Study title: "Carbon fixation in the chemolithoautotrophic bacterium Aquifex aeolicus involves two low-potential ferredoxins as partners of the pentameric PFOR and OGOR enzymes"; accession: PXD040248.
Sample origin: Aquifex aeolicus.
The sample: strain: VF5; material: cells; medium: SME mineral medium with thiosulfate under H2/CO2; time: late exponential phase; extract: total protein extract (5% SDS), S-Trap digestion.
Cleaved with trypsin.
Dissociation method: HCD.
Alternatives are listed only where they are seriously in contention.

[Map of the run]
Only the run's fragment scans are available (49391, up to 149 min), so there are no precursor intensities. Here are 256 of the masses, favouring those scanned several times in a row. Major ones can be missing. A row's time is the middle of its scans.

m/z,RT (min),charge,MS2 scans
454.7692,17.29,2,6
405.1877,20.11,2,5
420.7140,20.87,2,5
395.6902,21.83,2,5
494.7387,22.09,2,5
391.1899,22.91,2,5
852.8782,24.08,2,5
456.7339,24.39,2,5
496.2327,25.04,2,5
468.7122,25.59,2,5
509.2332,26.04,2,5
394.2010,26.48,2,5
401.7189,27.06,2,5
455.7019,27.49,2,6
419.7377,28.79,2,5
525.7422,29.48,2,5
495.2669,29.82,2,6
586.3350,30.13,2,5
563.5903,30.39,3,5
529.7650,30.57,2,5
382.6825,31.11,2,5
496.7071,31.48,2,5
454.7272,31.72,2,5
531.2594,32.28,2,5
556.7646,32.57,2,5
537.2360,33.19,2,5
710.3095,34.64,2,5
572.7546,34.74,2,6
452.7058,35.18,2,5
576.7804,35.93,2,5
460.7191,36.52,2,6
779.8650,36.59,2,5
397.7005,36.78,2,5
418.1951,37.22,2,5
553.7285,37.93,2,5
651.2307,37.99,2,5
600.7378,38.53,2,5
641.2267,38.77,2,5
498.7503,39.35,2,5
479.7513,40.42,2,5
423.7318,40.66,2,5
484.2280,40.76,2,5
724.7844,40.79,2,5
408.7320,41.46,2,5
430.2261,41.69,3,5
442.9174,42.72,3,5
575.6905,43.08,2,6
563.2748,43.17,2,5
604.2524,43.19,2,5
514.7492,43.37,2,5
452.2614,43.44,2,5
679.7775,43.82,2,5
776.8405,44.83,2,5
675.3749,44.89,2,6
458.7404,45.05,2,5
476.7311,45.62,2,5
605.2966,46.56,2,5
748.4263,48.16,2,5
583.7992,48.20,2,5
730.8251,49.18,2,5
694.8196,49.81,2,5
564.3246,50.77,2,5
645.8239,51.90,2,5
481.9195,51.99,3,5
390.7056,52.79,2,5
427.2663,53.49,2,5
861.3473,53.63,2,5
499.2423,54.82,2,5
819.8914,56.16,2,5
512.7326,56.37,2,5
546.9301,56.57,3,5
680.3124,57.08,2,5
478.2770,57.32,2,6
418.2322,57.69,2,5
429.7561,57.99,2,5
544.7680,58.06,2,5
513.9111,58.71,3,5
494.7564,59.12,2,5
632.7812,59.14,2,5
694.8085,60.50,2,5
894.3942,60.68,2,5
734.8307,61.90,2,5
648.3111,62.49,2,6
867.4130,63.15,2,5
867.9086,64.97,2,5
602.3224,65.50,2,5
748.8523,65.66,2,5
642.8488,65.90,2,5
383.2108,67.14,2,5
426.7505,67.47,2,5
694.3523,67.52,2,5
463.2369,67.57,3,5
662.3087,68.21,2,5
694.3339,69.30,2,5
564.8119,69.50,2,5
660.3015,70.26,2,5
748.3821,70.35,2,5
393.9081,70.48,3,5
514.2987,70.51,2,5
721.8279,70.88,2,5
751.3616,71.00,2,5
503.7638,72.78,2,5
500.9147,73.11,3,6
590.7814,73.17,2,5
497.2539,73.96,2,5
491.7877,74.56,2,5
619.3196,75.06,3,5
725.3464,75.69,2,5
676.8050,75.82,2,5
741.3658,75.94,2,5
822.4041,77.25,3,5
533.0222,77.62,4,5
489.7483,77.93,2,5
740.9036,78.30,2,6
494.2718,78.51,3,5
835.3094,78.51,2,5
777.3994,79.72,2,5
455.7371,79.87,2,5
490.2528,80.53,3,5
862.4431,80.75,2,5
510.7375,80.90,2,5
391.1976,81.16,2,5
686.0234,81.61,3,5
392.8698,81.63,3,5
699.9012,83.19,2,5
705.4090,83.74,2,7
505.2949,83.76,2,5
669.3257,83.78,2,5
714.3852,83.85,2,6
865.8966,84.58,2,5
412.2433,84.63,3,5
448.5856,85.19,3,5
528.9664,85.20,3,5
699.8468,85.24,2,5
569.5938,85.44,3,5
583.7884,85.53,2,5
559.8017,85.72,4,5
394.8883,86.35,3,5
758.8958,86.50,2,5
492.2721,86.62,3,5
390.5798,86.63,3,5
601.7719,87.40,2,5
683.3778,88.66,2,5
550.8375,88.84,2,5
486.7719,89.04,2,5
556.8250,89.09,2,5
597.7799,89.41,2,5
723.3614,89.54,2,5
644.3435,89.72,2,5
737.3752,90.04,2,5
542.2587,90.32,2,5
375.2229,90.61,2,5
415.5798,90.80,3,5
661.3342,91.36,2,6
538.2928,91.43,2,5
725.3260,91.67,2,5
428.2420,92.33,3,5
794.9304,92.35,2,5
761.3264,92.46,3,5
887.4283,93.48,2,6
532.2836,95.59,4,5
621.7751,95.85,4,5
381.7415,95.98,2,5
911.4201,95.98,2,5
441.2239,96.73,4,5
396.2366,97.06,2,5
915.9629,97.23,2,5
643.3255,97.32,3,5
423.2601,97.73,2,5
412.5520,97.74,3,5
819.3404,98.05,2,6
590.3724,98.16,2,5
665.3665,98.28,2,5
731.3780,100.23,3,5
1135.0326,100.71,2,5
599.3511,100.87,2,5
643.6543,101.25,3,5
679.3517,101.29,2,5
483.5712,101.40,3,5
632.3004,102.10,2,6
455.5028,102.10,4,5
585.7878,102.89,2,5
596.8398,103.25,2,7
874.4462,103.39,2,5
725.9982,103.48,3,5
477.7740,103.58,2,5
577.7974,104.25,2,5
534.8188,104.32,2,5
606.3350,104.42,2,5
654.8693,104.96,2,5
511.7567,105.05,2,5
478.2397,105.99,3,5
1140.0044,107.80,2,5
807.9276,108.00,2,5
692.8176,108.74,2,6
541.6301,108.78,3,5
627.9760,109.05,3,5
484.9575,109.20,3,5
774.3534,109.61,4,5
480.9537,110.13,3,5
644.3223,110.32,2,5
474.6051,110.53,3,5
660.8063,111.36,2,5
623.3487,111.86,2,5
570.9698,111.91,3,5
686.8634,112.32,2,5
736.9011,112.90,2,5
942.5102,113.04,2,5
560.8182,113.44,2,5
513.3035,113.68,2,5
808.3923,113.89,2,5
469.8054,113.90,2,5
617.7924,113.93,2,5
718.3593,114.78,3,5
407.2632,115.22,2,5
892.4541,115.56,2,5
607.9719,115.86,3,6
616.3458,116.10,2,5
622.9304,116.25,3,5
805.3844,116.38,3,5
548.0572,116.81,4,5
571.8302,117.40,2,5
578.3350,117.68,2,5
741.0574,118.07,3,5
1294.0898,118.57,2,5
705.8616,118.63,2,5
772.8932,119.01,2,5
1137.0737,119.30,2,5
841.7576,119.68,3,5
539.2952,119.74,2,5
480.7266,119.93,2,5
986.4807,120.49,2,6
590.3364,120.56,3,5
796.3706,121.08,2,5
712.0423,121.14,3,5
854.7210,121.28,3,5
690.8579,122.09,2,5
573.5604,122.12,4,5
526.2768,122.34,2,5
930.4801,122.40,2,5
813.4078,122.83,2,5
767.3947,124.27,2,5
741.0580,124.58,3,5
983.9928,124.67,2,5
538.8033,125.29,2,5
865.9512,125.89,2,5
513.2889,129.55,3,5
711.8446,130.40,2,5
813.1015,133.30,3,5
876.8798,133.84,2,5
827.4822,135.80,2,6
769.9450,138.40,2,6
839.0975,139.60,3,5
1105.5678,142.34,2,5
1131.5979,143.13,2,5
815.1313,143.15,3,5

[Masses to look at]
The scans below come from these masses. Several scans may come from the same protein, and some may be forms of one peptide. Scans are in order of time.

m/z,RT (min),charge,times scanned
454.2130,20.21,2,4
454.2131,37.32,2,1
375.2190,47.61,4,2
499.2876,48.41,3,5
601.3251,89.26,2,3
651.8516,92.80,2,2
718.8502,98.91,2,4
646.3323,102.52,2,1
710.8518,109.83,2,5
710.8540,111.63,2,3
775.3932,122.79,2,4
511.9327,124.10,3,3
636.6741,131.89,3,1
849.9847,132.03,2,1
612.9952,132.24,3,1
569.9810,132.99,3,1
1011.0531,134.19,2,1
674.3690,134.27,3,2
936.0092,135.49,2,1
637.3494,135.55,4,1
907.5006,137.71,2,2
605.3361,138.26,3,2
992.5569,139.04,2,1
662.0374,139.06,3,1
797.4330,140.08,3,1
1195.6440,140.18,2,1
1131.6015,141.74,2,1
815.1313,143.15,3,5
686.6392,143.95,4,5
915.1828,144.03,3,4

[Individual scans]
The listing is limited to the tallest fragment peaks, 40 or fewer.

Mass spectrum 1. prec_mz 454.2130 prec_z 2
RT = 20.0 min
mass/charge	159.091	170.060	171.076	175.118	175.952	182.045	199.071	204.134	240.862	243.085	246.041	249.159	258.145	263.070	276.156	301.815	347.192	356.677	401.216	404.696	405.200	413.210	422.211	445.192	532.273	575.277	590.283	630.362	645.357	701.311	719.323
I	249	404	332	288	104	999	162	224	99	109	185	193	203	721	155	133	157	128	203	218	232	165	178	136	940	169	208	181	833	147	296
Peak labels: 276.16 (y2), 347.19 (y3), 532.27 (y5), 645.36 (y6), 263.07 (b2), 258.15 (y2-H2O), 199.07 (b2-CH4SO), 422.21 (prec-CH4SO^2)
Top candidate: DM(+15.99)LGQAEK, confident
Source protein: Chaperonin GroEL (groEL, O67943)

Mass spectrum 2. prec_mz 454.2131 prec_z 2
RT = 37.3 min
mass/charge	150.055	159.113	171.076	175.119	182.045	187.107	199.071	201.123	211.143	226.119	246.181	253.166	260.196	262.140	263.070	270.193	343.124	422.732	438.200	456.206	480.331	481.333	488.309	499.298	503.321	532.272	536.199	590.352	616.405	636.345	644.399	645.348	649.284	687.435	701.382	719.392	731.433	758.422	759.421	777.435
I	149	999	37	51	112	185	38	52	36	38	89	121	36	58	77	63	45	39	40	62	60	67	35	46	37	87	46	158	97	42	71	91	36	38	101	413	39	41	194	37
Peak labels: 532.27 (y5), 645.35 (y6), 263.07 (b2), 199.07 (b2-CH4SO)
Top candidate: DM(+15.99)LGQAEK, doubtful
Source protein: Chaperonin GroEL (groEL, O67943), if the peptide is right

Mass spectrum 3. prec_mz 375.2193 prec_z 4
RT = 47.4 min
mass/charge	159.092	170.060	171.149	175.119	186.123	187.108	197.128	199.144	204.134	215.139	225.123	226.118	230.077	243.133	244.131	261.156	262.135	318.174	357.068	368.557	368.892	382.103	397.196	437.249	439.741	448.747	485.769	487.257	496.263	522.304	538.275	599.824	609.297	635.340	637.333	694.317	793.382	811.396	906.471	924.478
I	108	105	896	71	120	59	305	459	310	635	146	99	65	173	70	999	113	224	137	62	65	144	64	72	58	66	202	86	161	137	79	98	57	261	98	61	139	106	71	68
Peak labels: 204.13 (y2), 261.16 (y3), 599.82 (y11^2), 199.14 (b2), 186.12 (y2-H2O), 187.11 (y2-NH3), 244.13 (y3-NH3), 496.26 (b9-H2O^2), 171.15 (a2), 197.13 (TI-H2O internal), 215.14 (TI internal)
Top candidate: VVVDKEHTTIIGGK via the M+2 peak, leaning
Source protein: Chaperonin GroEL (groEL, O67943), if the peptide is right

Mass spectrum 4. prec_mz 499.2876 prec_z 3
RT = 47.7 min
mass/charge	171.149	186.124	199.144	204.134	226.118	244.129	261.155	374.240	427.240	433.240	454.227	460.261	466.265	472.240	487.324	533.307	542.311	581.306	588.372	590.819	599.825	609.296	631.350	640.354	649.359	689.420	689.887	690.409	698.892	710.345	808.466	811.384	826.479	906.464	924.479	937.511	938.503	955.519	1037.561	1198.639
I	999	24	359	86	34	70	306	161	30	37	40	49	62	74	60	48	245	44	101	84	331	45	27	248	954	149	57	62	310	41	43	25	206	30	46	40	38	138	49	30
Peak labels: 204.13 (y2), 261.16 (y3), 374.24 (y4), 487.32 (y5), 588.37 (y6), 689.42 (y7), 826.48 (y8), 955.52 (y9), 542.31 (y10^2), 1198.64 (y11), 599.83 (y11^2), 649.36 (y12^2), 433.24 (y12^3), 698.89 (y13^2), 466.27 (y13^3), 199.14 (b2), 186.12 (y2-H2O), 244.13 (y3-NH3), 808.47 (y8-H2O), 937.51 (y9-H2O), 533.31 (y10-H2O^2), 590.82 (y11-H2O^2), 640.35 (y12-H2O^2), 689.89 (y13-H2O^2), 171.15 (a2), 472.24 (VDKE internal)
Top candidate: VVVDKEHTTIIGGK, confident
Source protein: Chaperonin GroEL (groEL, O67943)

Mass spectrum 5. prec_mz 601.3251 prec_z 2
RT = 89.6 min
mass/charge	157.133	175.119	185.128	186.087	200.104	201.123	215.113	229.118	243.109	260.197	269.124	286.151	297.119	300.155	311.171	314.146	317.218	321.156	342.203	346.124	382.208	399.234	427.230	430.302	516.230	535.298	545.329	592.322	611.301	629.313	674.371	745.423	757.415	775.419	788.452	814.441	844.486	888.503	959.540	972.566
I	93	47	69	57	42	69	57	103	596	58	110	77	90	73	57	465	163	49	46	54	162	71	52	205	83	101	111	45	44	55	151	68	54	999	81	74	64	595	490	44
Peak labels: 260.20 (y2), 317.22 (y3), 430.30 (y4), 545.33 (y5), 674.37 (y6), 775.42 (y7), 888.50 (y8), 959.54 (y9), 243.11 (b3), 314.15 (b4), 427.23 (b5), 757.42 (y7-H2O), 535.30 (y10-H2O^2), 297.12 (b4-NH3), 215.11 (a3), 286.15 (a4), 399.23 (a5), 592.32 (prec-H2O^2), 157.13 (AI-CO internal), 185.13 (AI internal), 186.09 (GQ internal), 200.10 (QA internal), 201.12 (DL-CO internal), 229.12 (DL internal), 346.12 (TED internal)
Top candidate: GGQAITEDLGIK, confident
Source protein: Chaperonin GroEL (groEL, O67943)

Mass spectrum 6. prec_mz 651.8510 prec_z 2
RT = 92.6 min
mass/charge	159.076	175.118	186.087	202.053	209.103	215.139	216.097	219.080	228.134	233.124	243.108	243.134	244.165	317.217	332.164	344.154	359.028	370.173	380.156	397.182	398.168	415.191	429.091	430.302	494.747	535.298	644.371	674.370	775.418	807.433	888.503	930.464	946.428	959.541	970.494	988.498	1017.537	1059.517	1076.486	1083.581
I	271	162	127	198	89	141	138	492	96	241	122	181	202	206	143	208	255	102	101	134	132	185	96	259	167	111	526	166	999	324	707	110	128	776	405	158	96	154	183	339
Relative to scan 5, the neutral mass is about 101.05 Da heavier. Recurring here: scan 5's y3, y4, y6, y7, y8 and y9. Shifted by that mass: that scan's b3 to 344.15 (b4 here), b4 to 415.19 (b5 here).
Peak labels: 317.22 (y3), 430.30 (y4), 674.37 (y6), 775.42 (y7), 888.50 (y8), 959.54 (y9), 159.08 (b2), 216.10 (b3), 344.15 (b4), 415.19 (b5), 535.30 (y10-H2O^2), 397.18 (b5-H2O), 398.17 (b5-NH3), 186.09 (GQ internal), 215.14 (IT internal), 243.11 (GGQ internal)
Top candidate: TGGQAITEDLGIK, confident
Source protein: Chaperonin GroEL (groEL, O67943)

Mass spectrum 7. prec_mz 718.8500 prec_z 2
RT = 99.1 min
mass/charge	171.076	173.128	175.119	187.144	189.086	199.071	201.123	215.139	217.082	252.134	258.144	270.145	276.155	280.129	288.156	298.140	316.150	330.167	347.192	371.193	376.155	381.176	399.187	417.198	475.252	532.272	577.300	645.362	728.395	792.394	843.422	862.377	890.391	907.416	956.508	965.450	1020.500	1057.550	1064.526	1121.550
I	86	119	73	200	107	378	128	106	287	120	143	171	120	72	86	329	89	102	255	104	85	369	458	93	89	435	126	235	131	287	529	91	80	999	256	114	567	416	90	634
Compared with scan 1, the neutral mass is about 529.27 Da heavier. The peaks in common include scan 1's y2, y3, y5 and y6.
Peak labels: 276.16 (y2), 347.19 (y3), 475.25 (y4), 532.27 (y5), 645.36 (y6), 792.39 (y7), 907.42 (y8), 1020.50 (y9), 1121.55 (y10), 217.08 (b2), 316.15 (b3), 417.20 (b4), 258.14 (y2-H2O), 330.17 (y3-NH3), 728.40 (y7-CH4SO), 843.42 (y8-CH4SO), 890.39 (y8-NH3), 956.51 (y9-CH4SO), 1057.55 (y10-CH4SO), 199.07 (b2-H2O), 298.14 (b3-H2O), 399.19 (b4-H2O), 189.09 (a2), 288.16 (a3), 173.13 (VT-CO internal), 187.14 (TL-CO internal), 201.12 (VT internal), 215.14 (TL internal), 376.16 (LDM(+15.99) internal)
Top candidate: ESVTLDM(+15.99)LGQAEK, confident
Source protein: Chaperonin GroEL (groEL, O67943)

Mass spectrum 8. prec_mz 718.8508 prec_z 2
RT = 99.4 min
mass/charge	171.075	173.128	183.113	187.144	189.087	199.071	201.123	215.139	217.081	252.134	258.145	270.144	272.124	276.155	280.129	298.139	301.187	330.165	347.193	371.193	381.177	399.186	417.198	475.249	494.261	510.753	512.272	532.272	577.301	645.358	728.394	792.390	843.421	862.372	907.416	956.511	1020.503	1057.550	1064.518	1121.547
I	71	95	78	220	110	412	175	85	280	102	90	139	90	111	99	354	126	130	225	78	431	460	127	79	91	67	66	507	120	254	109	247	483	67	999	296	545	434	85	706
Same precursor as scan 7 and at about the same time. The peaks in common include scan 7's y3, y4, y5, y6, y7, y8, y9 and y10.
Peak labels: 276.16 (y2), 347.19 (y3), 475.25 (y4), 532.27 (y5), 645.36 (y6), 792.39 (y7), 907.42 (y8), 1020.50 (y9), 510.75 (y9^2), 1121.55 (y10), 217.08 (b2), 417.20 (b4), 258.15 (y2-H2O), 330.17 (y3-NH3), 728.39 (y7-CH4SO), 843.42 (y8-CH4SO), 1057.55 (y10-CH4SO), 199.07 (b2-H2O), 298.14 (b3-H2O), 399.19 (b4-H2O), 512.27 (b5-H2O), 189.09 (a2), 173.13 (VT-CO internal), 183.11 (VT-H2O internal), 187.14 (TL-CO internal), 201.12 (VT internal), 215.14 (TL internal)
Top candidate: ESVTLDM(+15.99)LGQAEK, confident
Source protein: Chaperonin GroEL (groEL, O67943)

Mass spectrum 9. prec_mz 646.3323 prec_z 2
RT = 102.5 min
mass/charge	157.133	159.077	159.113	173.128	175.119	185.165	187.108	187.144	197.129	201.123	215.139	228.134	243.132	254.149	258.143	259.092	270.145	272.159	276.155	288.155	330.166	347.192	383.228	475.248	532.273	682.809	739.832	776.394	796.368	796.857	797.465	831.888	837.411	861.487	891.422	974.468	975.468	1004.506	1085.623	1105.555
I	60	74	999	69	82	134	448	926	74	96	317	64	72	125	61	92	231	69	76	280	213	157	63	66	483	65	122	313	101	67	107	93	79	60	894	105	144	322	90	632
Against scan 7, this peptide measures about 145.04 Da lighter. The peaks in common include scan 7's y2, y3, y4 and y5.
Peak labels: 276.16 (y2), 347.19 (y3), 475.25 (y4), 532.27 (y5), 776.39 (y7), 891.42 (y8), 1004.51 (y9), 1105.56 (y10), 187.11 (b2), 288.16 (b3), 258.14 (y2-H2O), 330.17 (y3-NH3), 270.15 (b3-H2O), 383.23 (b4-H2O), 159.11 (a2), 173.13 (VT-CO internal), 187.14 (TL-CO internal), 197.13 (TL-H2O internal), 201.12 (VT internal), 215.14 (TL internal)
Top candidate: SVTLDMLGQAEK, confident
Source protein: Chaperonin GroEL (groEL, O67943)

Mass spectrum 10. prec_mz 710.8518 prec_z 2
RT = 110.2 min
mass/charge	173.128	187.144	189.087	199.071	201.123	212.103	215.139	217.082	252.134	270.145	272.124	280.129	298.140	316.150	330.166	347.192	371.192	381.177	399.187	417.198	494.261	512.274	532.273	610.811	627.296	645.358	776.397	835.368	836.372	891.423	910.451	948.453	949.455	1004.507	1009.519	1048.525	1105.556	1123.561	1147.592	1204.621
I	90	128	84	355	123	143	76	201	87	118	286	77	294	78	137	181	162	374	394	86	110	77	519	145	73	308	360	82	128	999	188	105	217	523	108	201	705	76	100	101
Relative to scan 7, this peptide measures about 16.00 Da lighter. Recurring here: that scan's b2, b3, b4, y3, y5 and y6. Moved by the same mass: scan 7's y7 to 776.40, y8 to 891.42, y9 to 1004.51, y10 to 1105.56.
Peak labels: 347.19 (y3), 532.27 (y5), 645.36 (y6), 776.40 (y7), 891.42 (y8), 1004.51 (y9), 1105.56 (y10), 1204.62 (y11), 217.08 (b2), 316.15 (b3), 417.20 (b4), 330.17 (y3-NH3), 199.07 (b2-H2O), 298.14 (b3-H2O), 399.19 (b4-H2O), 512.27 (b5-H2O), 627.30 (b6-H2O), 189.09 (a2), 173.13 (VT-CO internal), 187.14 (TL-CO internal), 201.12 (VT internal), 215.14 (TL internal)
Top candidate: ESVTLDMLGQAEK, confident
Source protein: Chaperonin GroEL (groEL, O67943)

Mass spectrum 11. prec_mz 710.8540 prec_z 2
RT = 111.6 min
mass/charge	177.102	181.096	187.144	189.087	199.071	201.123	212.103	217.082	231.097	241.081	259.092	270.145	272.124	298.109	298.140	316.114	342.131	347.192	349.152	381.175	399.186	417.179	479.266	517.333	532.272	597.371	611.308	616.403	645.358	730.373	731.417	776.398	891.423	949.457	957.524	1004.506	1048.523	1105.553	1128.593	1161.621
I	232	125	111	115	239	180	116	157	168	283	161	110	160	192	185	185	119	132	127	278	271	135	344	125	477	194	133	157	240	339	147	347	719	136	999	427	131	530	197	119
Same precursor as scan 10. Recurring here: scan 10's b2, y3, y5, y6, y7, y8, y9 and y10.
Peak labels: 347.19 (y3), 532.27 (y5), 645.36 (y6), 776.40 (y7), 891.42 (y8), 1004.51 (y9), 1105.55 (y10), 217.08 (b2), 199.07 (b2-H2O), 298.14 (b3-H2O), 399.19 (b4-H2O), 189.09 (a2), 201.12 (VT internal), 417.18 (DMLG internal)
Top candidate: ESVTLDMLGQAEK, confident
Source protein: Chaperonin GroEL (groEL, O67943)

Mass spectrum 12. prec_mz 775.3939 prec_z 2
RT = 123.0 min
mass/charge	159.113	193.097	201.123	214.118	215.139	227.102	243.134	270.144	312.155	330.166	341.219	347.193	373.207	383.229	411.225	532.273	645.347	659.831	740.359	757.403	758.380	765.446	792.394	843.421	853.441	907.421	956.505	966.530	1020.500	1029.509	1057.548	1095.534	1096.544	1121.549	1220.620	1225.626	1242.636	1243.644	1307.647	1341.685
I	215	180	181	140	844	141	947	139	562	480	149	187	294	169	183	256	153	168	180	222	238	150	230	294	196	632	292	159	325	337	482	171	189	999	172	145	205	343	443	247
Relative to scan 8, the neutral mass is about 113.09 Da heavier. Recurring here: scan 8's y3, y5, y6, y7, y8, y9 and y10. Moved by the same mass: that scan's b2 to 330.17 (b3 here).
Peak labels: 347.19 (y3), 532.27 (y5), 645.35 (y6), 792.39 (y7), 907.42 (y8), 1020.50 (y9), 1121.55 (y10), 1220.62 (y11), 1307.65 (y12), 243.13 (b2), 330.17 (b3), 843.42 (y8-CH4SO), 956.51 (y9-CH4SO), 1057.55 (y10-CH4SO), 312.16 (b3-H2O), 411.23 (b4-H2O), 215.14 (a2), 201.12 (VT internal)
Top candidate: LESVTLDM(+15.99)LGQAEK, confident
Source protein: Chaperonin GroEL (groEL, O67943)

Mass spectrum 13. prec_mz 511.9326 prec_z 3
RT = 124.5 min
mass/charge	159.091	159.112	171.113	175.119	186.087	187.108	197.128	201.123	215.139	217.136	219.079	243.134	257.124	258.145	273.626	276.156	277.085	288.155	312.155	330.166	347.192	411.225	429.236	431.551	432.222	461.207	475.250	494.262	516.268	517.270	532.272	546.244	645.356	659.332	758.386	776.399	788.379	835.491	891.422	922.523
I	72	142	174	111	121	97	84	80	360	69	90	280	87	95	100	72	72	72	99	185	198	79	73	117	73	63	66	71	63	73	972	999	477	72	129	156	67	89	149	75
Against scan 12, the neutral mass is about 16.00 Da lighter. Shared peaks include scan 12's b2, b3, y3, y5 and y6. Shifted by that mass: that scan's y7 to 776.40, y8 to 891.42.
Peak labels: 276.16 (y2), 347.19 (y3), 475.25 (y4), 532.27 (y5), 645.36 (y6), 776.40 (y7), 891.42 (y8), 243.13 (b2), 330.17 (b3), 429.24 (b4), 758.39 (b7), 258.15 (y2-H2O), 312.16 (b3-H2O), 411.23 (b4-H2O), 215.14 (a2), 159.11 (SV-CO internal), 171.11 (LG internal), 186.09 (GQ internal), 187.11 (SV internal), 201.12 (VT internal), 257.12 (GQA internal), 288.16 (SVT internal), 461.21 (TLDM internal)
Top candidate: LESVTLDMLGQAEK, confident
Source protein: Chaperonin GroEL (groEL, O67943)

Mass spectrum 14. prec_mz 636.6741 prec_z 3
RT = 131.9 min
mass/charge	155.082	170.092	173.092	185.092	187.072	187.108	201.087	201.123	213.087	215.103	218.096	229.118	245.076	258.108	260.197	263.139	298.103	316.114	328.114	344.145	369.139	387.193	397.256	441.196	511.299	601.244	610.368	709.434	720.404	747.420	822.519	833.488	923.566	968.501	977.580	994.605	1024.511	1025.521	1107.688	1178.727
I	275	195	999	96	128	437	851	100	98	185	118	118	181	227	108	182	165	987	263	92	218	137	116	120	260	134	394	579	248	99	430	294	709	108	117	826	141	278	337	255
Peak labels: 260.20 (y2), 397.26 (y3), 511.30 (y4), 610.37 (y5), 709.43 (y6), 822.52 (y7), 923.57 (y8), 994.61 (y9), 1107.69 (y10), 1178.73 (y11), 747.42 (y14^2), 201.09 (b2), 316.11 (b3), 601.24 (b6), 977.58 (y9-NH3), 298.10 (b3-H2O), 173.09 (a2), 187.07 (EG internal), 187.11 (DV-CO internal), 201.12 (VE-CO internal), 215.10 (DV internal), 229.12 (VE internal), 245.08 (ED internal), 258.11 (GEA internal), 344.15 (EDV internal)
Top candidate: AEDVEGEALATLVVNHIK, confident
Source protein: Chaperonin GroEL (groEL, O67943)

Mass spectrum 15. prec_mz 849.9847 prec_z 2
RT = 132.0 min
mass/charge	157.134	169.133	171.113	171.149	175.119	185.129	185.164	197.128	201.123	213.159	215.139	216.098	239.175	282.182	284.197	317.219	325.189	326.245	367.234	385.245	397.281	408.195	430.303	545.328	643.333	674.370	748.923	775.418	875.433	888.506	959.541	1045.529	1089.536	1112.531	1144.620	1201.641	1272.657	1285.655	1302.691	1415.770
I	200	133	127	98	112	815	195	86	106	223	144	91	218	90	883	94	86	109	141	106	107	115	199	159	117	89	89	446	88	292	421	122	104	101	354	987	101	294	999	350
Compared with scan 6, this peptide measures about 396.27 Da heavier. Recurring here: that scan's y3, y4, y6, y7, y8 and y9.
Peak labels: 317.22 (y3), 430.30 (y4), 545.33 (y5), 674.37 (y6), 775.42 (y7), 888.51 (y8), 959.54 (y9), 1144.62 (y11), 1201.64 (y12), 1302.69 (y13), 1415.77 (y14), 185.13 (b2), 284.20 (b3), 397.28 (b4), 1285.66 (y13-NH3), 643.33 (y13-NH3^2), 748.92 (y15-H2O^2), 157.13 (a2), 171.11 (AV internal), 185.16 (VL-CO internal), 197.13 (LT-H2O internal), 213.16 (VL internal), 215.14 (LT internal), 216.10 (TGG internal), 385.25 (AVLT internal)
Top candidate: IAVLTGGQAITEDLGIK, confident
Source protein: Chaperonin GroEL (groEL, O67943)

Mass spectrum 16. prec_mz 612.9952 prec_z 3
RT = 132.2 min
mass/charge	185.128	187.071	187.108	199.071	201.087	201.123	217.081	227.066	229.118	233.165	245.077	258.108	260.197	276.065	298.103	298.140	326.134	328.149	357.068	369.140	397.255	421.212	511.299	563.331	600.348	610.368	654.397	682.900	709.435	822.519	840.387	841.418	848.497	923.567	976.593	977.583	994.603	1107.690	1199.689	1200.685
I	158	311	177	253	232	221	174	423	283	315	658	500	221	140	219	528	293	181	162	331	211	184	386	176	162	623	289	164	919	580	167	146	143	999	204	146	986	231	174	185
Against scan 14, the neutral mass is about 71.04 Da lighter. Shared peaks include scan 14's y3, y4, y5, y6, y7, y8, y9 and y10. Shifted by that mass: that scan's b3 to 245.08 (b2 here).
Peak labels: 260.20 (y2), 397.26 (y3), 511.30 (y4), 610.37 (y5), 709.44 (y6), 822.52 (y7), 923.57 (y8), 994.60 (y9), 1107.69 (y10), 682.90 (y13^2), 245.08 (b2), 976.59 (y9-H2O), 977.58 (y9-NH3), 227.07 (b2-H2O), 326.13 (b3-H2O), 217.08 (a2), 185.13 (AL internal), 187.07 (EG internal), 201.09 (EA internal), 201.12 (VE-CO internal), 229.12 (VE internal), 258.11 (GEA internal)
Top candidate: EDVEGEALATLVVNHIK, confident
Source protein: Chaperonin GroEL (groEL, O67943)

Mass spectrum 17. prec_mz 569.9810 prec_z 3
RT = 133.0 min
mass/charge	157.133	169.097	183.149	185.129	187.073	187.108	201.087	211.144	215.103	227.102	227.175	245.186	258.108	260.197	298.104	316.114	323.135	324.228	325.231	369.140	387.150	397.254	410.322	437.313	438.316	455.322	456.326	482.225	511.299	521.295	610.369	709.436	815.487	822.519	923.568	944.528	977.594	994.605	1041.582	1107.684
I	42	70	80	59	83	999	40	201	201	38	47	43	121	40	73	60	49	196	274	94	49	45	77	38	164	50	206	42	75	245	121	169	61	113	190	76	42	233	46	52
Compared with scan 16, this peptide measures about 129.04 Da lighter. Shared peaks include scan 16's y3, y4, y5, y6, y7, y8, y9 and y10.
Peak labels: 260.20 (y2), 397.25 (y3), 511.30 (y4), 610.37 (y5), 709.44 (y6), 822.52 (y7), 923.57 (y8), 994.61 (y9), 1107.68 (y10), 215.10 (b2), 187.11 (a2), 157.13 (AL-CO internal), 185.13 (AL internal), 187.07 (EG internal), 201.09 (EA internal), 258.11 (GEA internal), 298.10 (EGE-H2O internal), 316.11 (EGE internal), 387.15 (EGEA internal)
Top candidate: DVEGEALATLVVNHIK, confident
Source protein: Chaperonin GroEL (groEL, O67943)

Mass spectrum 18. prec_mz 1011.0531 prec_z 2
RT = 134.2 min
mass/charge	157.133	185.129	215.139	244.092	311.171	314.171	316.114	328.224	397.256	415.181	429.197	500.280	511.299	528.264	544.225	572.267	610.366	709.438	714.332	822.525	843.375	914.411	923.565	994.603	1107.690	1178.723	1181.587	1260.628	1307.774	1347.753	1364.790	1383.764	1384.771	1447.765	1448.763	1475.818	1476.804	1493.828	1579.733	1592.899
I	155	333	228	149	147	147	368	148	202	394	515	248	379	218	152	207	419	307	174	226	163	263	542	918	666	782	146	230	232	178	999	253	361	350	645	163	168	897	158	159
Relative to scan 14, this peptide measures about 113.09 Da heavier. Shared peaks include scan 14's y4, y5, y6, y7, y8, y9, y10 and y11. Shifted by that mass: scan 14's b2 to 314.17 (b3 here), b3 to 429.20 (b4 here), b6 to 714.33 (b7 here).
Peak labels: 397.26 (y3), 511.30 (y4), 610.37 (y5), 709.44 (y6), 822.53 (y7), 923.57 (y8), 994.60 (y9), 1107.69 (y10), 1178.72 (y11), 1307.77 (y12), 1364.79 (y13), 1493.83 (y14), 1592.90 (y15), 185.13 (b2), 314.17 (b3), 429.20 (b4), 528.26 (b5), 714.33 (b7), 843.38 (b8), 914.41 (b9), 1347.75 (y13-NH3), 1475.82 (y14-H2O), 1476.80 (y14-NH3), 157.13 (a2), 215.14 (TL internal), 316.11 (AED internal), 415.18 (AEDV internal)
Top candidate: IAEDVEGEALATLVVNHIK, confident
Source protein: Chaperonin GroEL (groEL, O67943)

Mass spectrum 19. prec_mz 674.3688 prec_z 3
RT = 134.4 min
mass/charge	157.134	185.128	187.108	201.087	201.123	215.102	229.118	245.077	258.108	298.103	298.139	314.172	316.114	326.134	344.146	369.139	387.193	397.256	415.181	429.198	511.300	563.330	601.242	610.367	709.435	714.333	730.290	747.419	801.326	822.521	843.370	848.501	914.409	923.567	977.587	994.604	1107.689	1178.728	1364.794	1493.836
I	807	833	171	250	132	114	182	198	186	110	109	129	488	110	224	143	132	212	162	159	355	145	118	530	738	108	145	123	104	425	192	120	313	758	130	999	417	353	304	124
Same neutral mass as scan 18, in a different charge state and at about the same time. Shared peaks include that scan's y6, y7, y8, y9, y10, y11, y13 and y14.
Peak labels: 397.26 (y3), 511.30 (y4), 610.37 (y5), 709.44 (y6), 822.52 (y7), 923.57 (y8), 994.60 (y9), 1107.69 (y10), 1178.73 (y11), 1364.79 (y13), 1493.84 (y14), 747.42 (y14^2), 185.13 (b2), 314.17 (b3), 429.20 (b4), 714.33 (b7), 843.37 (b8), 914.41 (b9), 977.59 (y9-NH3), 157.13 (a2), 187.11 (DV-CO internal), 201.09 (AE internal), 201.12 (VE-CO internal), 215.10 (DV internal), 229.12 (VE internal), 245.08 (ED internal), 258.11 (GEA internal), 298.10 (AED-H2O internal), 316.11 (AED internal), 326.13 (EDV-H2O internal), 344.15 (EDV internal), 415.18 (AEDV internal)
Top candidate: IAEDVEGEALATLVVNHIK, confident
Source protein: Chaperonin GroEL (groEL, O67943)

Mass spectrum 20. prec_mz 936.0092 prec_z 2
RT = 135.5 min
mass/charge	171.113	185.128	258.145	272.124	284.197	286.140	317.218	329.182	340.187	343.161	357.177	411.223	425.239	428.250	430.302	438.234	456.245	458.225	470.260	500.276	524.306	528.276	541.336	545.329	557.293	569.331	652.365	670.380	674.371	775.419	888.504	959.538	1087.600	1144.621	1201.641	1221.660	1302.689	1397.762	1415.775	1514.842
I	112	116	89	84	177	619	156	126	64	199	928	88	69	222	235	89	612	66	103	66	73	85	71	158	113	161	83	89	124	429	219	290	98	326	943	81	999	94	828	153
Against scan 15, the neutral mass is about 172.05 Da heavier. The peaks in common include scan 15's y6, y7, y8, y9, y11, y12, y13 and y14. Moved by the same mass: scan 15's b2 to 357.18 (b4 here), b3 to 456.25 (b5 here), b4 to 569.33 (b6 here).
Peak labels: 317.22 (y3), 430.30 (y4), 545.33 (y5), 674.37 (y6), 775.42 (y7), 888.50 (y8), 959.54 (y9), 1087.60 (y10), 1144.62 (y11), 1201.64 (y12), 1302.69 (y13), 1415.78 (y14), 1514.84 (y15), 286.14 (b3), 357.18 (b4), 456.25 (b5), 569.33 (b6), 670.38 (b7), 1397.76 (y14-H2O), 438.23 (b5-H2O), 652.37 (b7-H2O), 258.15 (a3), 329.18 (a4), 428.25 (a5), 541.34 (a6), 171.11 (AV internal), 185.13 (IA internal), 284.20 (IAV internal)
Top candidate: GDIAVLTGGQAITEDLGIK, confident
Source protein: Chaperonin GroEL (groEL, O67943)

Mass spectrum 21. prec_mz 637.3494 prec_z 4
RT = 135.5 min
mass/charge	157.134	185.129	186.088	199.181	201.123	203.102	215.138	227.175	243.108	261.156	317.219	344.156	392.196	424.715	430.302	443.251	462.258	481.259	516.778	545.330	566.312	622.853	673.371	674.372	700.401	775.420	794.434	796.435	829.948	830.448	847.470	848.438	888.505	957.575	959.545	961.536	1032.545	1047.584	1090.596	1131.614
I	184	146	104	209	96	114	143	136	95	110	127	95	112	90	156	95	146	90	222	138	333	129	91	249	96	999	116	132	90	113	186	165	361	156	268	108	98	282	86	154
Compared with scan 20, the neutral mass is about 675.36 Da heavier. The peaks in common include that scan's y3, y4, y5, y6, y7, y8 and y9. Shifted by that mass: scan 20's b4 to 1032.55 (b9 here), b5 to 1131.61 (b10 here).
Peak labels: 317.22 (y3), 430.30 (y4), 545.33 (y5), 674.37 (y6), 775.42 (y7), 888.51 (y8), 959.55 (y9), 424.72 (b7^2), 481.26 (b8^2), 1032.55 (b9), 516.78 (b9^2), 1131.61 (b10), 566.31 (b10^2), 622.85 (b11^2), 794.43 (b15^2), 829.95 (b16^2), 157.13 (IA-CO internal), 185.13 (IA internal), 186.09 (GQ internal), 215.14 (LT internal), 243.11 (GGQ internal), 344.16 (TGGQ internal), 830.45 (b16^2 13C)
Top candidate: RKDYLGDIAVLTGGQAITEDLGIK, confident
Source protein: Chaperonin GroEL (groEL, O67943)

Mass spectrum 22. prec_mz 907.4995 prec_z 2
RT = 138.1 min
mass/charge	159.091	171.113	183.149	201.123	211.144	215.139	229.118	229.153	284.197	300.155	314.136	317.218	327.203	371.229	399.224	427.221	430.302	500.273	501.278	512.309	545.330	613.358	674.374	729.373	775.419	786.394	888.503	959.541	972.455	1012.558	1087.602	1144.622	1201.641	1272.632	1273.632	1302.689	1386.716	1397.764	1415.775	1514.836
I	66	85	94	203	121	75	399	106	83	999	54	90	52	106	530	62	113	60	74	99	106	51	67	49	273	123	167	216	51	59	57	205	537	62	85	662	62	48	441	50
Against scan 20, this peptide measures about 57.02 Da lighter. Recurring here: scan 20's y8, y9, y10, y11, y12, y13, y14 and y15. Moved by the same mass: scan 20's b3 to 229.12 (b2 here), b4 to 300.16 (b3 here), b5 to 399.22 (b4 here), b6 to 512.31 (b5 here), b7 to 613.36 (b6 here).
Peak labels: 317.22 (y3), 430.30 (y4), 545.33 (y5), 674.37 (y6), 775.42 (y7), 888.50 (y8), 959.54 (y9), 1087.60 (y10), 1144.62 (y11), 1201.64 (y12), 1302.69 (y13), 1415.78 (y14), 1514.84 (y15), 229.12 (b2), 300.16 (b3), 399.22 (b4), 512.31 (b5), 613.36 (b6), 1397.76 (y14-H2O), 201.12 (a2), 371.23 (a4), 171.11 (AV internal), 215.14 (LT internal), 284.20 (IAV internal)
Top candidate: DIAVLTGGQAITEDLGIK, confident
Source protein: Chaperonin GroEL (groEL, O67943)

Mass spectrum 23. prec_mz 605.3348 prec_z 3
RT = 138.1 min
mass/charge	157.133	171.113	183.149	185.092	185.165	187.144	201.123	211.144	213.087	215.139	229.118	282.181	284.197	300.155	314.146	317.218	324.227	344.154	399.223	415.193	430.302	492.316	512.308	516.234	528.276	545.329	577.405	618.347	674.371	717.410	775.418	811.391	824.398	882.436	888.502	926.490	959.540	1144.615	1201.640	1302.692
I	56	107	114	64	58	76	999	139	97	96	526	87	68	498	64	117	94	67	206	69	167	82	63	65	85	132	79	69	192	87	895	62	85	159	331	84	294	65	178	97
Same neutral mass as scan 22, at another charge and at about the same time. The peaks in common include that scan's y5, y6, y7, y8, y9, y11, y12 and y13.
Peak labels: 317.22 (y3), 430.30 (y4), 545.33 (y5), 674.37 (y6), 775.42 (y7), 888.50 (y8), 959.54 (y9), 1144.62 (y11), 1201.64 (y12), 1302.69 (y13), 229.12 (b2), 300.16 (b3), 399.22 (b4), 512.31 (b5), 926.49 (b10), 201.12 (a2), 171.11 (AV internal), 187.14 (LT-CO internal), 215.14 (LT internal), 284.20 (IAV internal), 314.15 (GGQA internal), 344.15 (TGGQ internal)
Top candidate: DIAVLTGGQAITEDLGIK, confident
Source protein: Chaperonin GroEL (groEL, O67943)

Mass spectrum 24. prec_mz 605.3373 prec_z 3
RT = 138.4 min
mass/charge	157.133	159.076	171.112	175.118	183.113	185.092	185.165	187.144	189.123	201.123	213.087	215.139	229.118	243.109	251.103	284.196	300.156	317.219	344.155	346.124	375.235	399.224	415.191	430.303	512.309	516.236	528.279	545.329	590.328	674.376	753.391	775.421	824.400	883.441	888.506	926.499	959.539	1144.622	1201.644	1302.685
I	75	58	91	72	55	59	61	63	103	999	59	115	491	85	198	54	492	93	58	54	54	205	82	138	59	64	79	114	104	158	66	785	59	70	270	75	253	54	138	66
Same neutral mass as scan 22, at another charge and at about the same time. Shared peaks include that scan's y5, y6, y7, y8, y9, y11, y12 and y13.
Peak labels: 317.22 (y3), 430.30 (y4), 545.33 (y5), 674.38 (y6), 775.42 (y7), 888.51 (y8), 959.54 (y9), 1144.62 (y11), 1201.64 (y12), 1302.69 (y13), 229.12 (b2), 300.16 (b3), 399.22 (b4), 512.31 (b5), 926.50 (b10), 201.12 (a2), 159.08 (TG internal), 171.11 (AV internal), 187.14 (LT-CO internal), 215.14 (LT internal), 243.11 (GGQ internal), 284.20 (IAV internal), 344.16 (TGGQ internal), 346.12 (TED internal)
Top candidate: DIAVLTGGQAITEDLGIK, confident
Source protein: Chaperonin GroEL (groEL, O67943)

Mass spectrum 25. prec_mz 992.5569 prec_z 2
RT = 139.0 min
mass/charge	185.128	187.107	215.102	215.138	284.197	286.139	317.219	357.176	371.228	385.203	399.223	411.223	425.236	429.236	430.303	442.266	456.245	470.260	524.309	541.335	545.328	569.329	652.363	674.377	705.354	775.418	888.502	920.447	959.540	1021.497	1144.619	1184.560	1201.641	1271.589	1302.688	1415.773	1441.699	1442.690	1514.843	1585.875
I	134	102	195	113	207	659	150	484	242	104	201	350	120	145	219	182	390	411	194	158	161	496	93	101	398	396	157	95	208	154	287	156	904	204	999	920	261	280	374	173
Relative to scan 20, the neutral mass is about 113.10 Da heavier. Shared peaks include scan 20's y7, y8, y9, y11, y12, y13, y14 and y15. Shifted by that mass: that scan's b4 to 470.26 (b5 here), b5 to 569.33 (b6 here).
Peak labels: 317.22 (y3), 430.30 (y4), 545.33 (y5), 674.38 (y6), 775.42 (y7), 888.50 (y8), 959.54 (y9), 1144.62 (y11), 1201.64 (y12), 1302.69 (y13), 1415.77 (y14), 1514.84 (y15), 1585.88 (y16), 286.14 (b3), 399.22 (b4), 470.26 (b5), 569.33 (b6), 371.23 (a4), 442.27 (a5), 541.34 (a6), 185.13 (IA internal), 215.14 (LT internal), 284.20 (IAV internal), 357.18 (GDIA internal)
Top candidate: LGDIAVLTGGQAITEDLGIK, fairly confident
Source protein: Chaperonin GroEL (groEL, O67943)

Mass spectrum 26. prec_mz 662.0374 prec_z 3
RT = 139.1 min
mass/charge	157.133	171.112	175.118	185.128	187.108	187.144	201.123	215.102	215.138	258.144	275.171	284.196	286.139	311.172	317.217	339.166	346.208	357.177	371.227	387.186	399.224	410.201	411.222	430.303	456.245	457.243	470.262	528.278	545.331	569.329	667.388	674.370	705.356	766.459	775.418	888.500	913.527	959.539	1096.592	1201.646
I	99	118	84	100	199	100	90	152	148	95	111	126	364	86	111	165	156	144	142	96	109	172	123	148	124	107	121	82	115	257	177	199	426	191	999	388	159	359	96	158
Same neutral mass as scan 25, in a different charge state and at about the same time. Shared peaks include scan 25's y3, y4, y5, y6, y7, y8, y9 and y12.
Peak labels: 317.22 (y3), 430.30 (y4), 545.33 (y5), 674.37 (y6), 775.42 (y7), 888.50 (y8), 959.54 (y9), 1201.65 (y12), 171.11 (b2), 286.14 (b3), 399.22 (b4), 470.26 (b5), 569.33 (b6), 1096.59 (b12), 258.14 (a3), 371.23 (a4), 157.13 (IA-CO internal), 185.13 (IA internal), 187.14 (LT-CO internal), 215.14 (LT internal), 284.20 (IAV internal), 357.18 (GDIA internal)
Top candidate: LGDIAVLTGGQAITEDLGIK, confident
Source protein: Chaperonin GroEL (groEL, O67943)

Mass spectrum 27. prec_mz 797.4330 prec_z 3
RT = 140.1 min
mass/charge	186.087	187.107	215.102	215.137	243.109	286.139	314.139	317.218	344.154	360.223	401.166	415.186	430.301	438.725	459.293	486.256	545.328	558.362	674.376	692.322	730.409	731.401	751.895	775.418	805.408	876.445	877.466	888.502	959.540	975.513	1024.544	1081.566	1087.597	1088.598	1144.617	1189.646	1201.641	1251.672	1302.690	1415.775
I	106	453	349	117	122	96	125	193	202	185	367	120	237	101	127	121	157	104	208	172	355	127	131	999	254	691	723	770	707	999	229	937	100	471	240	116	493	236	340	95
Compared with scan 21, the neutral mass is about 156.09 Da lighter. The peaks in common include scan 21's y3, y4, y5, y6, y7, y8 and y9. Moved by the same mass, divided by the ion's charge: scan 21's b9 to 876.45 (b8 here), b9^2 to 438.73 (b8^2 here), b10 to 975.51 (b9 here), b16^2 to 751.90 (b15^2 here).
Peak labels: 317.22 (y3), 430.30 (y4), 545.33 (y5), 674.38 (y6), 775.42 (y7), 888.50 (y8), 959.54 (y9), 1087.60 (y10), 1144.62 (y11), 1201.64 (y12), 1302.69 (y13), 1415.78 (y14), 692.32 (b6), 805.41 (b7), 876.45 (b8), 438.73 (b8^2), 975.51 (b9), 1088.60 (b10), 1189.65 (b11), 751.90 (b15^2), 186.09 (GQ internal), 215.14 (LT internal), 243.11 (GGQ internal), 286.14 (LGD internal), 344.15 (TGGQ internal)
Top candidate: KDYLGDIAVLTGGQAITEDLGIK, confident
Source protein: Chaperonin GroEL (groEL, O67943)
Apparently also in the isolation window: DVEGLGFFGDVVNVK [z=2] - 215.10 (b2), 360.22 (y3), 401.17 (b4), 459.29 (y4), 558.36 (y5), 730.41 (y7), 1024.54 (y9), 1081.57 (y10), 1251.67 (y12)

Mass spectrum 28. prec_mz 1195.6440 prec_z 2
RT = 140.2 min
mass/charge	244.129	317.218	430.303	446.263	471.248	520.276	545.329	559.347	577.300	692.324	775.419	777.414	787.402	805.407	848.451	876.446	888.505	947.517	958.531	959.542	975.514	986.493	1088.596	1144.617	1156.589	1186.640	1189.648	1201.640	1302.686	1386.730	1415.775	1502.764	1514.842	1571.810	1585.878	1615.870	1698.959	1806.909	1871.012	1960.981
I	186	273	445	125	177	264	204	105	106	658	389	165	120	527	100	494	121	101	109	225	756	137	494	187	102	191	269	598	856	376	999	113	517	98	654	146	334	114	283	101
The same neutral mass as scan 27, in a different charge state and at about the same time. Shared peaks include scan 27's y5, y7, y8, y9, y11, y12, y13 and y14.
Peak labels: 317.22 (y3), 430.30 (y4), 545.33 (y5), 775.42 (y7), 888.51 (y8), 959.54 (y9), 1144.62 (y11), 1201.64 (y12), 1302.69 (y13), 1415.78 (y14), 1514.84 (y15), 1585.88 (y16), 1698.96 (y17), 1871.01 (y19), 244.13 (b2), 520.28 (b4), 577.30 (b5), 692.32 (b6), 805.41 (b7), 876.45 (b8), 975.51 (b9), 1088.60 (b10), 1189.65 (b11), 1615.87 (b16), 1960.98 (b19), 787.40 (b7-H2O), 777.41 (a7), 848.45 (a8), 947.52 (a9), 1186.64 (prec-H2O^2)
Top candidate: KDYLGDIAVLTGGQAITEDLGIK, confident
Source protein: Chaperonin GroEL (groEL, O67943)

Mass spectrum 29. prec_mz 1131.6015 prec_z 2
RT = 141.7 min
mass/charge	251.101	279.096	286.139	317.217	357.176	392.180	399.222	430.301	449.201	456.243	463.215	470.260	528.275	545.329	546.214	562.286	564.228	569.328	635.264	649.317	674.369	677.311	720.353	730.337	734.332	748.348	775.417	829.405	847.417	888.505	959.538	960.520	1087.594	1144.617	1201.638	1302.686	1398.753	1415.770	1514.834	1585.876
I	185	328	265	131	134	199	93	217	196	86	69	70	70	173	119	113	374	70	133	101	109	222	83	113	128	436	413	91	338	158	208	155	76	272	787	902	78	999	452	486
Against scan 28, this peptide measures about 128.09 Da lighter. The peaks in common include scan 28's y8, y9, y11, y12, y13, y14, y15 and y16. Shifted by that mass: that scan's b4 to 392.18 (b3 here), b6 to 564.23 (b5 here), b7 to 677.31 (b6 here), b8 to 748.35 (b7 here), b9 to 847.42 (b8 here).
Peak labels: 317.22 (y3), 430.30 (y4), 545.33 (y5), 674.37 (y6), 775.42 (y7), 888.51 (y8), 959.54 (y9), 1087.59 (y10), 1144.62 (y11), 1201.64 (y12), 1302.69 (y13), 1415.77 (y14), 1514.83 (y15), 1585.88 (y16), 279.10 (b2), 392.18 (b3), 449.20 (b4), 564.23 (b5), 677.31 (b6), 748.35 (b7), 847.42 (b8), 1398.75 (y14-NH3), 546.21 (b5-H2O), 730.34 (b7-H2O), 829.41 (b8-H2O), 251.10 (a2), 649.32 (a6), 720.35 (a7), 286.14 (LGD internal), 357.18 (GDIA internal), 399.22 (LGDI internal)
Top candidate: DYLGDIAVLTGGQAITEDLGIK, confident
Source protein: Chaperonin GroEL (groEL, O67943)

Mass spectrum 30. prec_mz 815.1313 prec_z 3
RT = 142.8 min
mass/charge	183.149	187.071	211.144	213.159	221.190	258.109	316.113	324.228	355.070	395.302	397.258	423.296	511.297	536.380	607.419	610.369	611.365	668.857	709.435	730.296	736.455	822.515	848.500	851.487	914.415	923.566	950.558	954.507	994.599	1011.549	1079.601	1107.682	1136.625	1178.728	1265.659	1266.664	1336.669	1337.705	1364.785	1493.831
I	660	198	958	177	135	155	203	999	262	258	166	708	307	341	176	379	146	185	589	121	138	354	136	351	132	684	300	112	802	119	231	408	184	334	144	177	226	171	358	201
Against scan 18, the neutral mass is about 422.28 Da heavier. Recurring here: scan 18's y6, y7, y8, y9, y10, y11, y13 and y14. Moved by the same mass: scan 18's b2 to 607.42 (b6 here), b3 to 736.46 (b7 here), b4 to 851.49 (b8 here), b5 to 950.56 (b9 here), b7 to 1136.63 (b11 here).
Peak labels: 397.26 (y3), 511.30 (y4), 610.37 (y5), 709.44 (y6), 822.52 (y7), 923.57 (y8), 994.60 (y9), 1107.68 (y10), 1178.73 (y11), 1364.79 (y13), 1493.83 (y14), 954.51 (y18^2), 211.14 (b2), 324.23 (b3), 423.30 (b4), 536.38 (b5), 607.42 (b6), 736.46 (b7), 851.49 (b8), 950.56 (b9), 1079.60 (b10), 1136.63 (b11), 1265.66 (b12), 183.15 (a2), 395.30 (a4), 187.07 (EG internal), 213.16 (LV internal), 258.11 (GEA internal), 316.11 (AED internal), 1266.66 (b12 13C)
Top candidate: PLLVIAEDVEGEALATLVVNHIK, confident
Source protein: Chaperonin GroEL (groEL, O67943)

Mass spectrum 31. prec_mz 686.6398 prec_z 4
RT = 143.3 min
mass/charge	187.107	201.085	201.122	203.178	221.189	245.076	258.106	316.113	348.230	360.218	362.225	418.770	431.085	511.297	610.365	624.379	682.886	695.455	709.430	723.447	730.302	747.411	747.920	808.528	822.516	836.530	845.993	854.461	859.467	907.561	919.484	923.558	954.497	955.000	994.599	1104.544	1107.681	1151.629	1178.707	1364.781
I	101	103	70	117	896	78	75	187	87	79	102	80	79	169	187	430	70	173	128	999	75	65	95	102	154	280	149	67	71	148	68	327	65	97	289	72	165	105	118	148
Relative to scan 30, the neutral mass is about 300.16 Da heavier. The peaks in common include scan 30's y6, y7, y8, y9, y10, y11, y13 and y18^2. Shifted by that mass: that scan's b2 to 511.30 (b5 here), b3 to 624.38 (b6 here), b4 to 723.45 (b7 here), b5 to 836.53 (b8 here), b6 to 907.56 (b9 here).
Peak labels: 610.37 (y5), 709.43 (y6), 822.52 (y7), 923.56 (y8), 994.60 (y9), 1107.68 (y10), 1178.71 (y11), 1364.78 (y13), 682.89 (y13^2), 747.41 (y14^2), 854.46 (y16^2), 954.50 (y18^2), 511.30 (b5), 624.38 (b6), 723.45 (b7), 362.23 (b7^2), 836.53 (b8), 418.77 (b8^2), 907.56 (b9), 1151.63 (b11), 695.46 (a7), 201.09 (AE internal), 245.08 (ED internal), 258.11 (GEA internal), 316.11 (AED internal), 955.00 (y18^2 13C)
Top candidate: SGRPLLVIAEDVEGEALATLVVNHIK, confident
Source protein: Chaperonin GroEL (groEL, O67943)

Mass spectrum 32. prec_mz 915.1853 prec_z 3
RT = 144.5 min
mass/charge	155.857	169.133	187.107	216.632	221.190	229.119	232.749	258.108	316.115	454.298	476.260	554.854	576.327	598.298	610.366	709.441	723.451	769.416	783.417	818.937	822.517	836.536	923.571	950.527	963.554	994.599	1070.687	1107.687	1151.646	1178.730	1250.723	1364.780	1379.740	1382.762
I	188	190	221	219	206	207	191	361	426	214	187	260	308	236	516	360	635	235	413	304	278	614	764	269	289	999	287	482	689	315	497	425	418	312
The same neutral mass as scan 31, in a different charge state. Shared peaks include scan 31's y5, y6, y7, y8, y9, y10, y11 and y13.
Peak labels: 610.37 (y5), 709.44 (y6), 822.52 (y7), 923.57 (y8), 994.60 (y9), 1107.69 (y10), 1178.73 (y11), 1364.78 (y13), 723.45 (b7), 836.54 (b8), 454.30 (b9^2), 1151.65 (b11), 576.33 (b11^2), 1250.72 (b12), 1379.74 (b13), 783.42 (b15^2), 818.94 (b16^2), 229.12 (VE internal), 258.11 (GEA internal), 316.12 (AED internal)
Top candidate: SGRPLLVIAEDVEGEALATLVVNHIK, confident
Source protein: Chaperonin GroEL (groEL, O67943)

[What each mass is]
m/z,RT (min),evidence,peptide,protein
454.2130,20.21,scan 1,DM(+15.99)LGQAEK,groEL
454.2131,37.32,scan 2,DM(+15.99)LGQAEK (only a guess),"groEL, if the peptide is right"
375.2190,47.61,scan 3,VVVDKEHTTIIGGK via the M+2 peak (uncertain),"groEL, if the peptide is right"
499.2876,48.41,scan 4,VVVDKEHTTIIGGK,groEL
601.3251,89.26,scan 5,GGQAITEDLGIK,groEL
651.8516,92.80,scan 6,TGGQAITEDLGIK,groEL
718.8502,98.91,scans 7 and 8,ESVTLDM(+15.99)LGQAEK,groEL
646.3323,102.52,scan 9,SVTLDMLGQAEK,groEL
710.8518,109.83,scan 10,ESVTLDMLGQAEK,groEL
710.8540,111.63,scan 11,ESVTLDMLGQAEK,groEL
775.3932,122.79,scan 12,LESVTLDM(+15.99)LGQAEK,groEL
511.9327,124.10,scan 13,LESVTLDMLGQAEK,groEL
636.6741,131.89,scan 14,AEDVEGEALATLVVNHIK,groEL
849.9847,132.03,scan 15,IAVLTGGQAITEDLGIK,groEL
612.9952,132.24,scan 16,EDVEGEALATLVVNHIK,groEL
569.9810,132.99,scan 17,DVEGEALATLVVNHIK,groEL
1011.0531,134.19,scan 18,IAEDVEGEALATLVVNHIK,groEL
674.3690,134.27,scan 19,IAEDVEGEALATLVVNHIK,groEL
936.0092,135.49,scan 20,GDIAVLTGGQAITEDLGIK,groEL
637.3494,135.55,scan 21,RKDYLGDIAVLTGGQAITEDLGIK,groEL
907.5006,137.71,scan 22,DIAVLTGGQAITEDLGIK,groEL
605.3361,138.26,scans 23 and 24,DIAVLTGGQAITEDLGIK,groEL
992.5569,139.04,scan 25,LGDIAVLTGGQAITEDLGIK,groEL
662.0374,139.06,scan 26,LGDIAVLTGGQAITEDLGIK,groEL
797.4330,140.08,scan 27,KDYLGDIAVLTGGQAITEDLGIK,groEL
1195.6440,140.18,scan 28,KDYLGDIAVLTGGQAITEDLGIK,groEL
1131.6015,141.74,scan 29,DYLGDIAVLTGGQAITEDLGIK,groEL
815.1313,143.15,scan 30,PLLVIAEDVEGEALATLVVNHIK,groEL
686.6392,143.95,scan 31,SGRPLLVIAEDVEGEALATLVVNHIK,groEL
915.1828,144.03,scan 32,SGRPLLVIAEDVEGEALATLVVNHIK,groEL

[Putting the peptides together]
- Scans 1, 4, 5, 6, 7, 8, 9, 10, 11, 12, 13, 14, 15, 16, 17, 18, 19, 20, 21, 22, 23, 24, 25, 26, 27, 28, 29, 30, 31 and 32: 20 peptides of Chaperonin GroEL (groEL, O67943). These scans cover residues 243-268 and 285-336 of its 545 residues. Scans 2 and 3 may belong here too.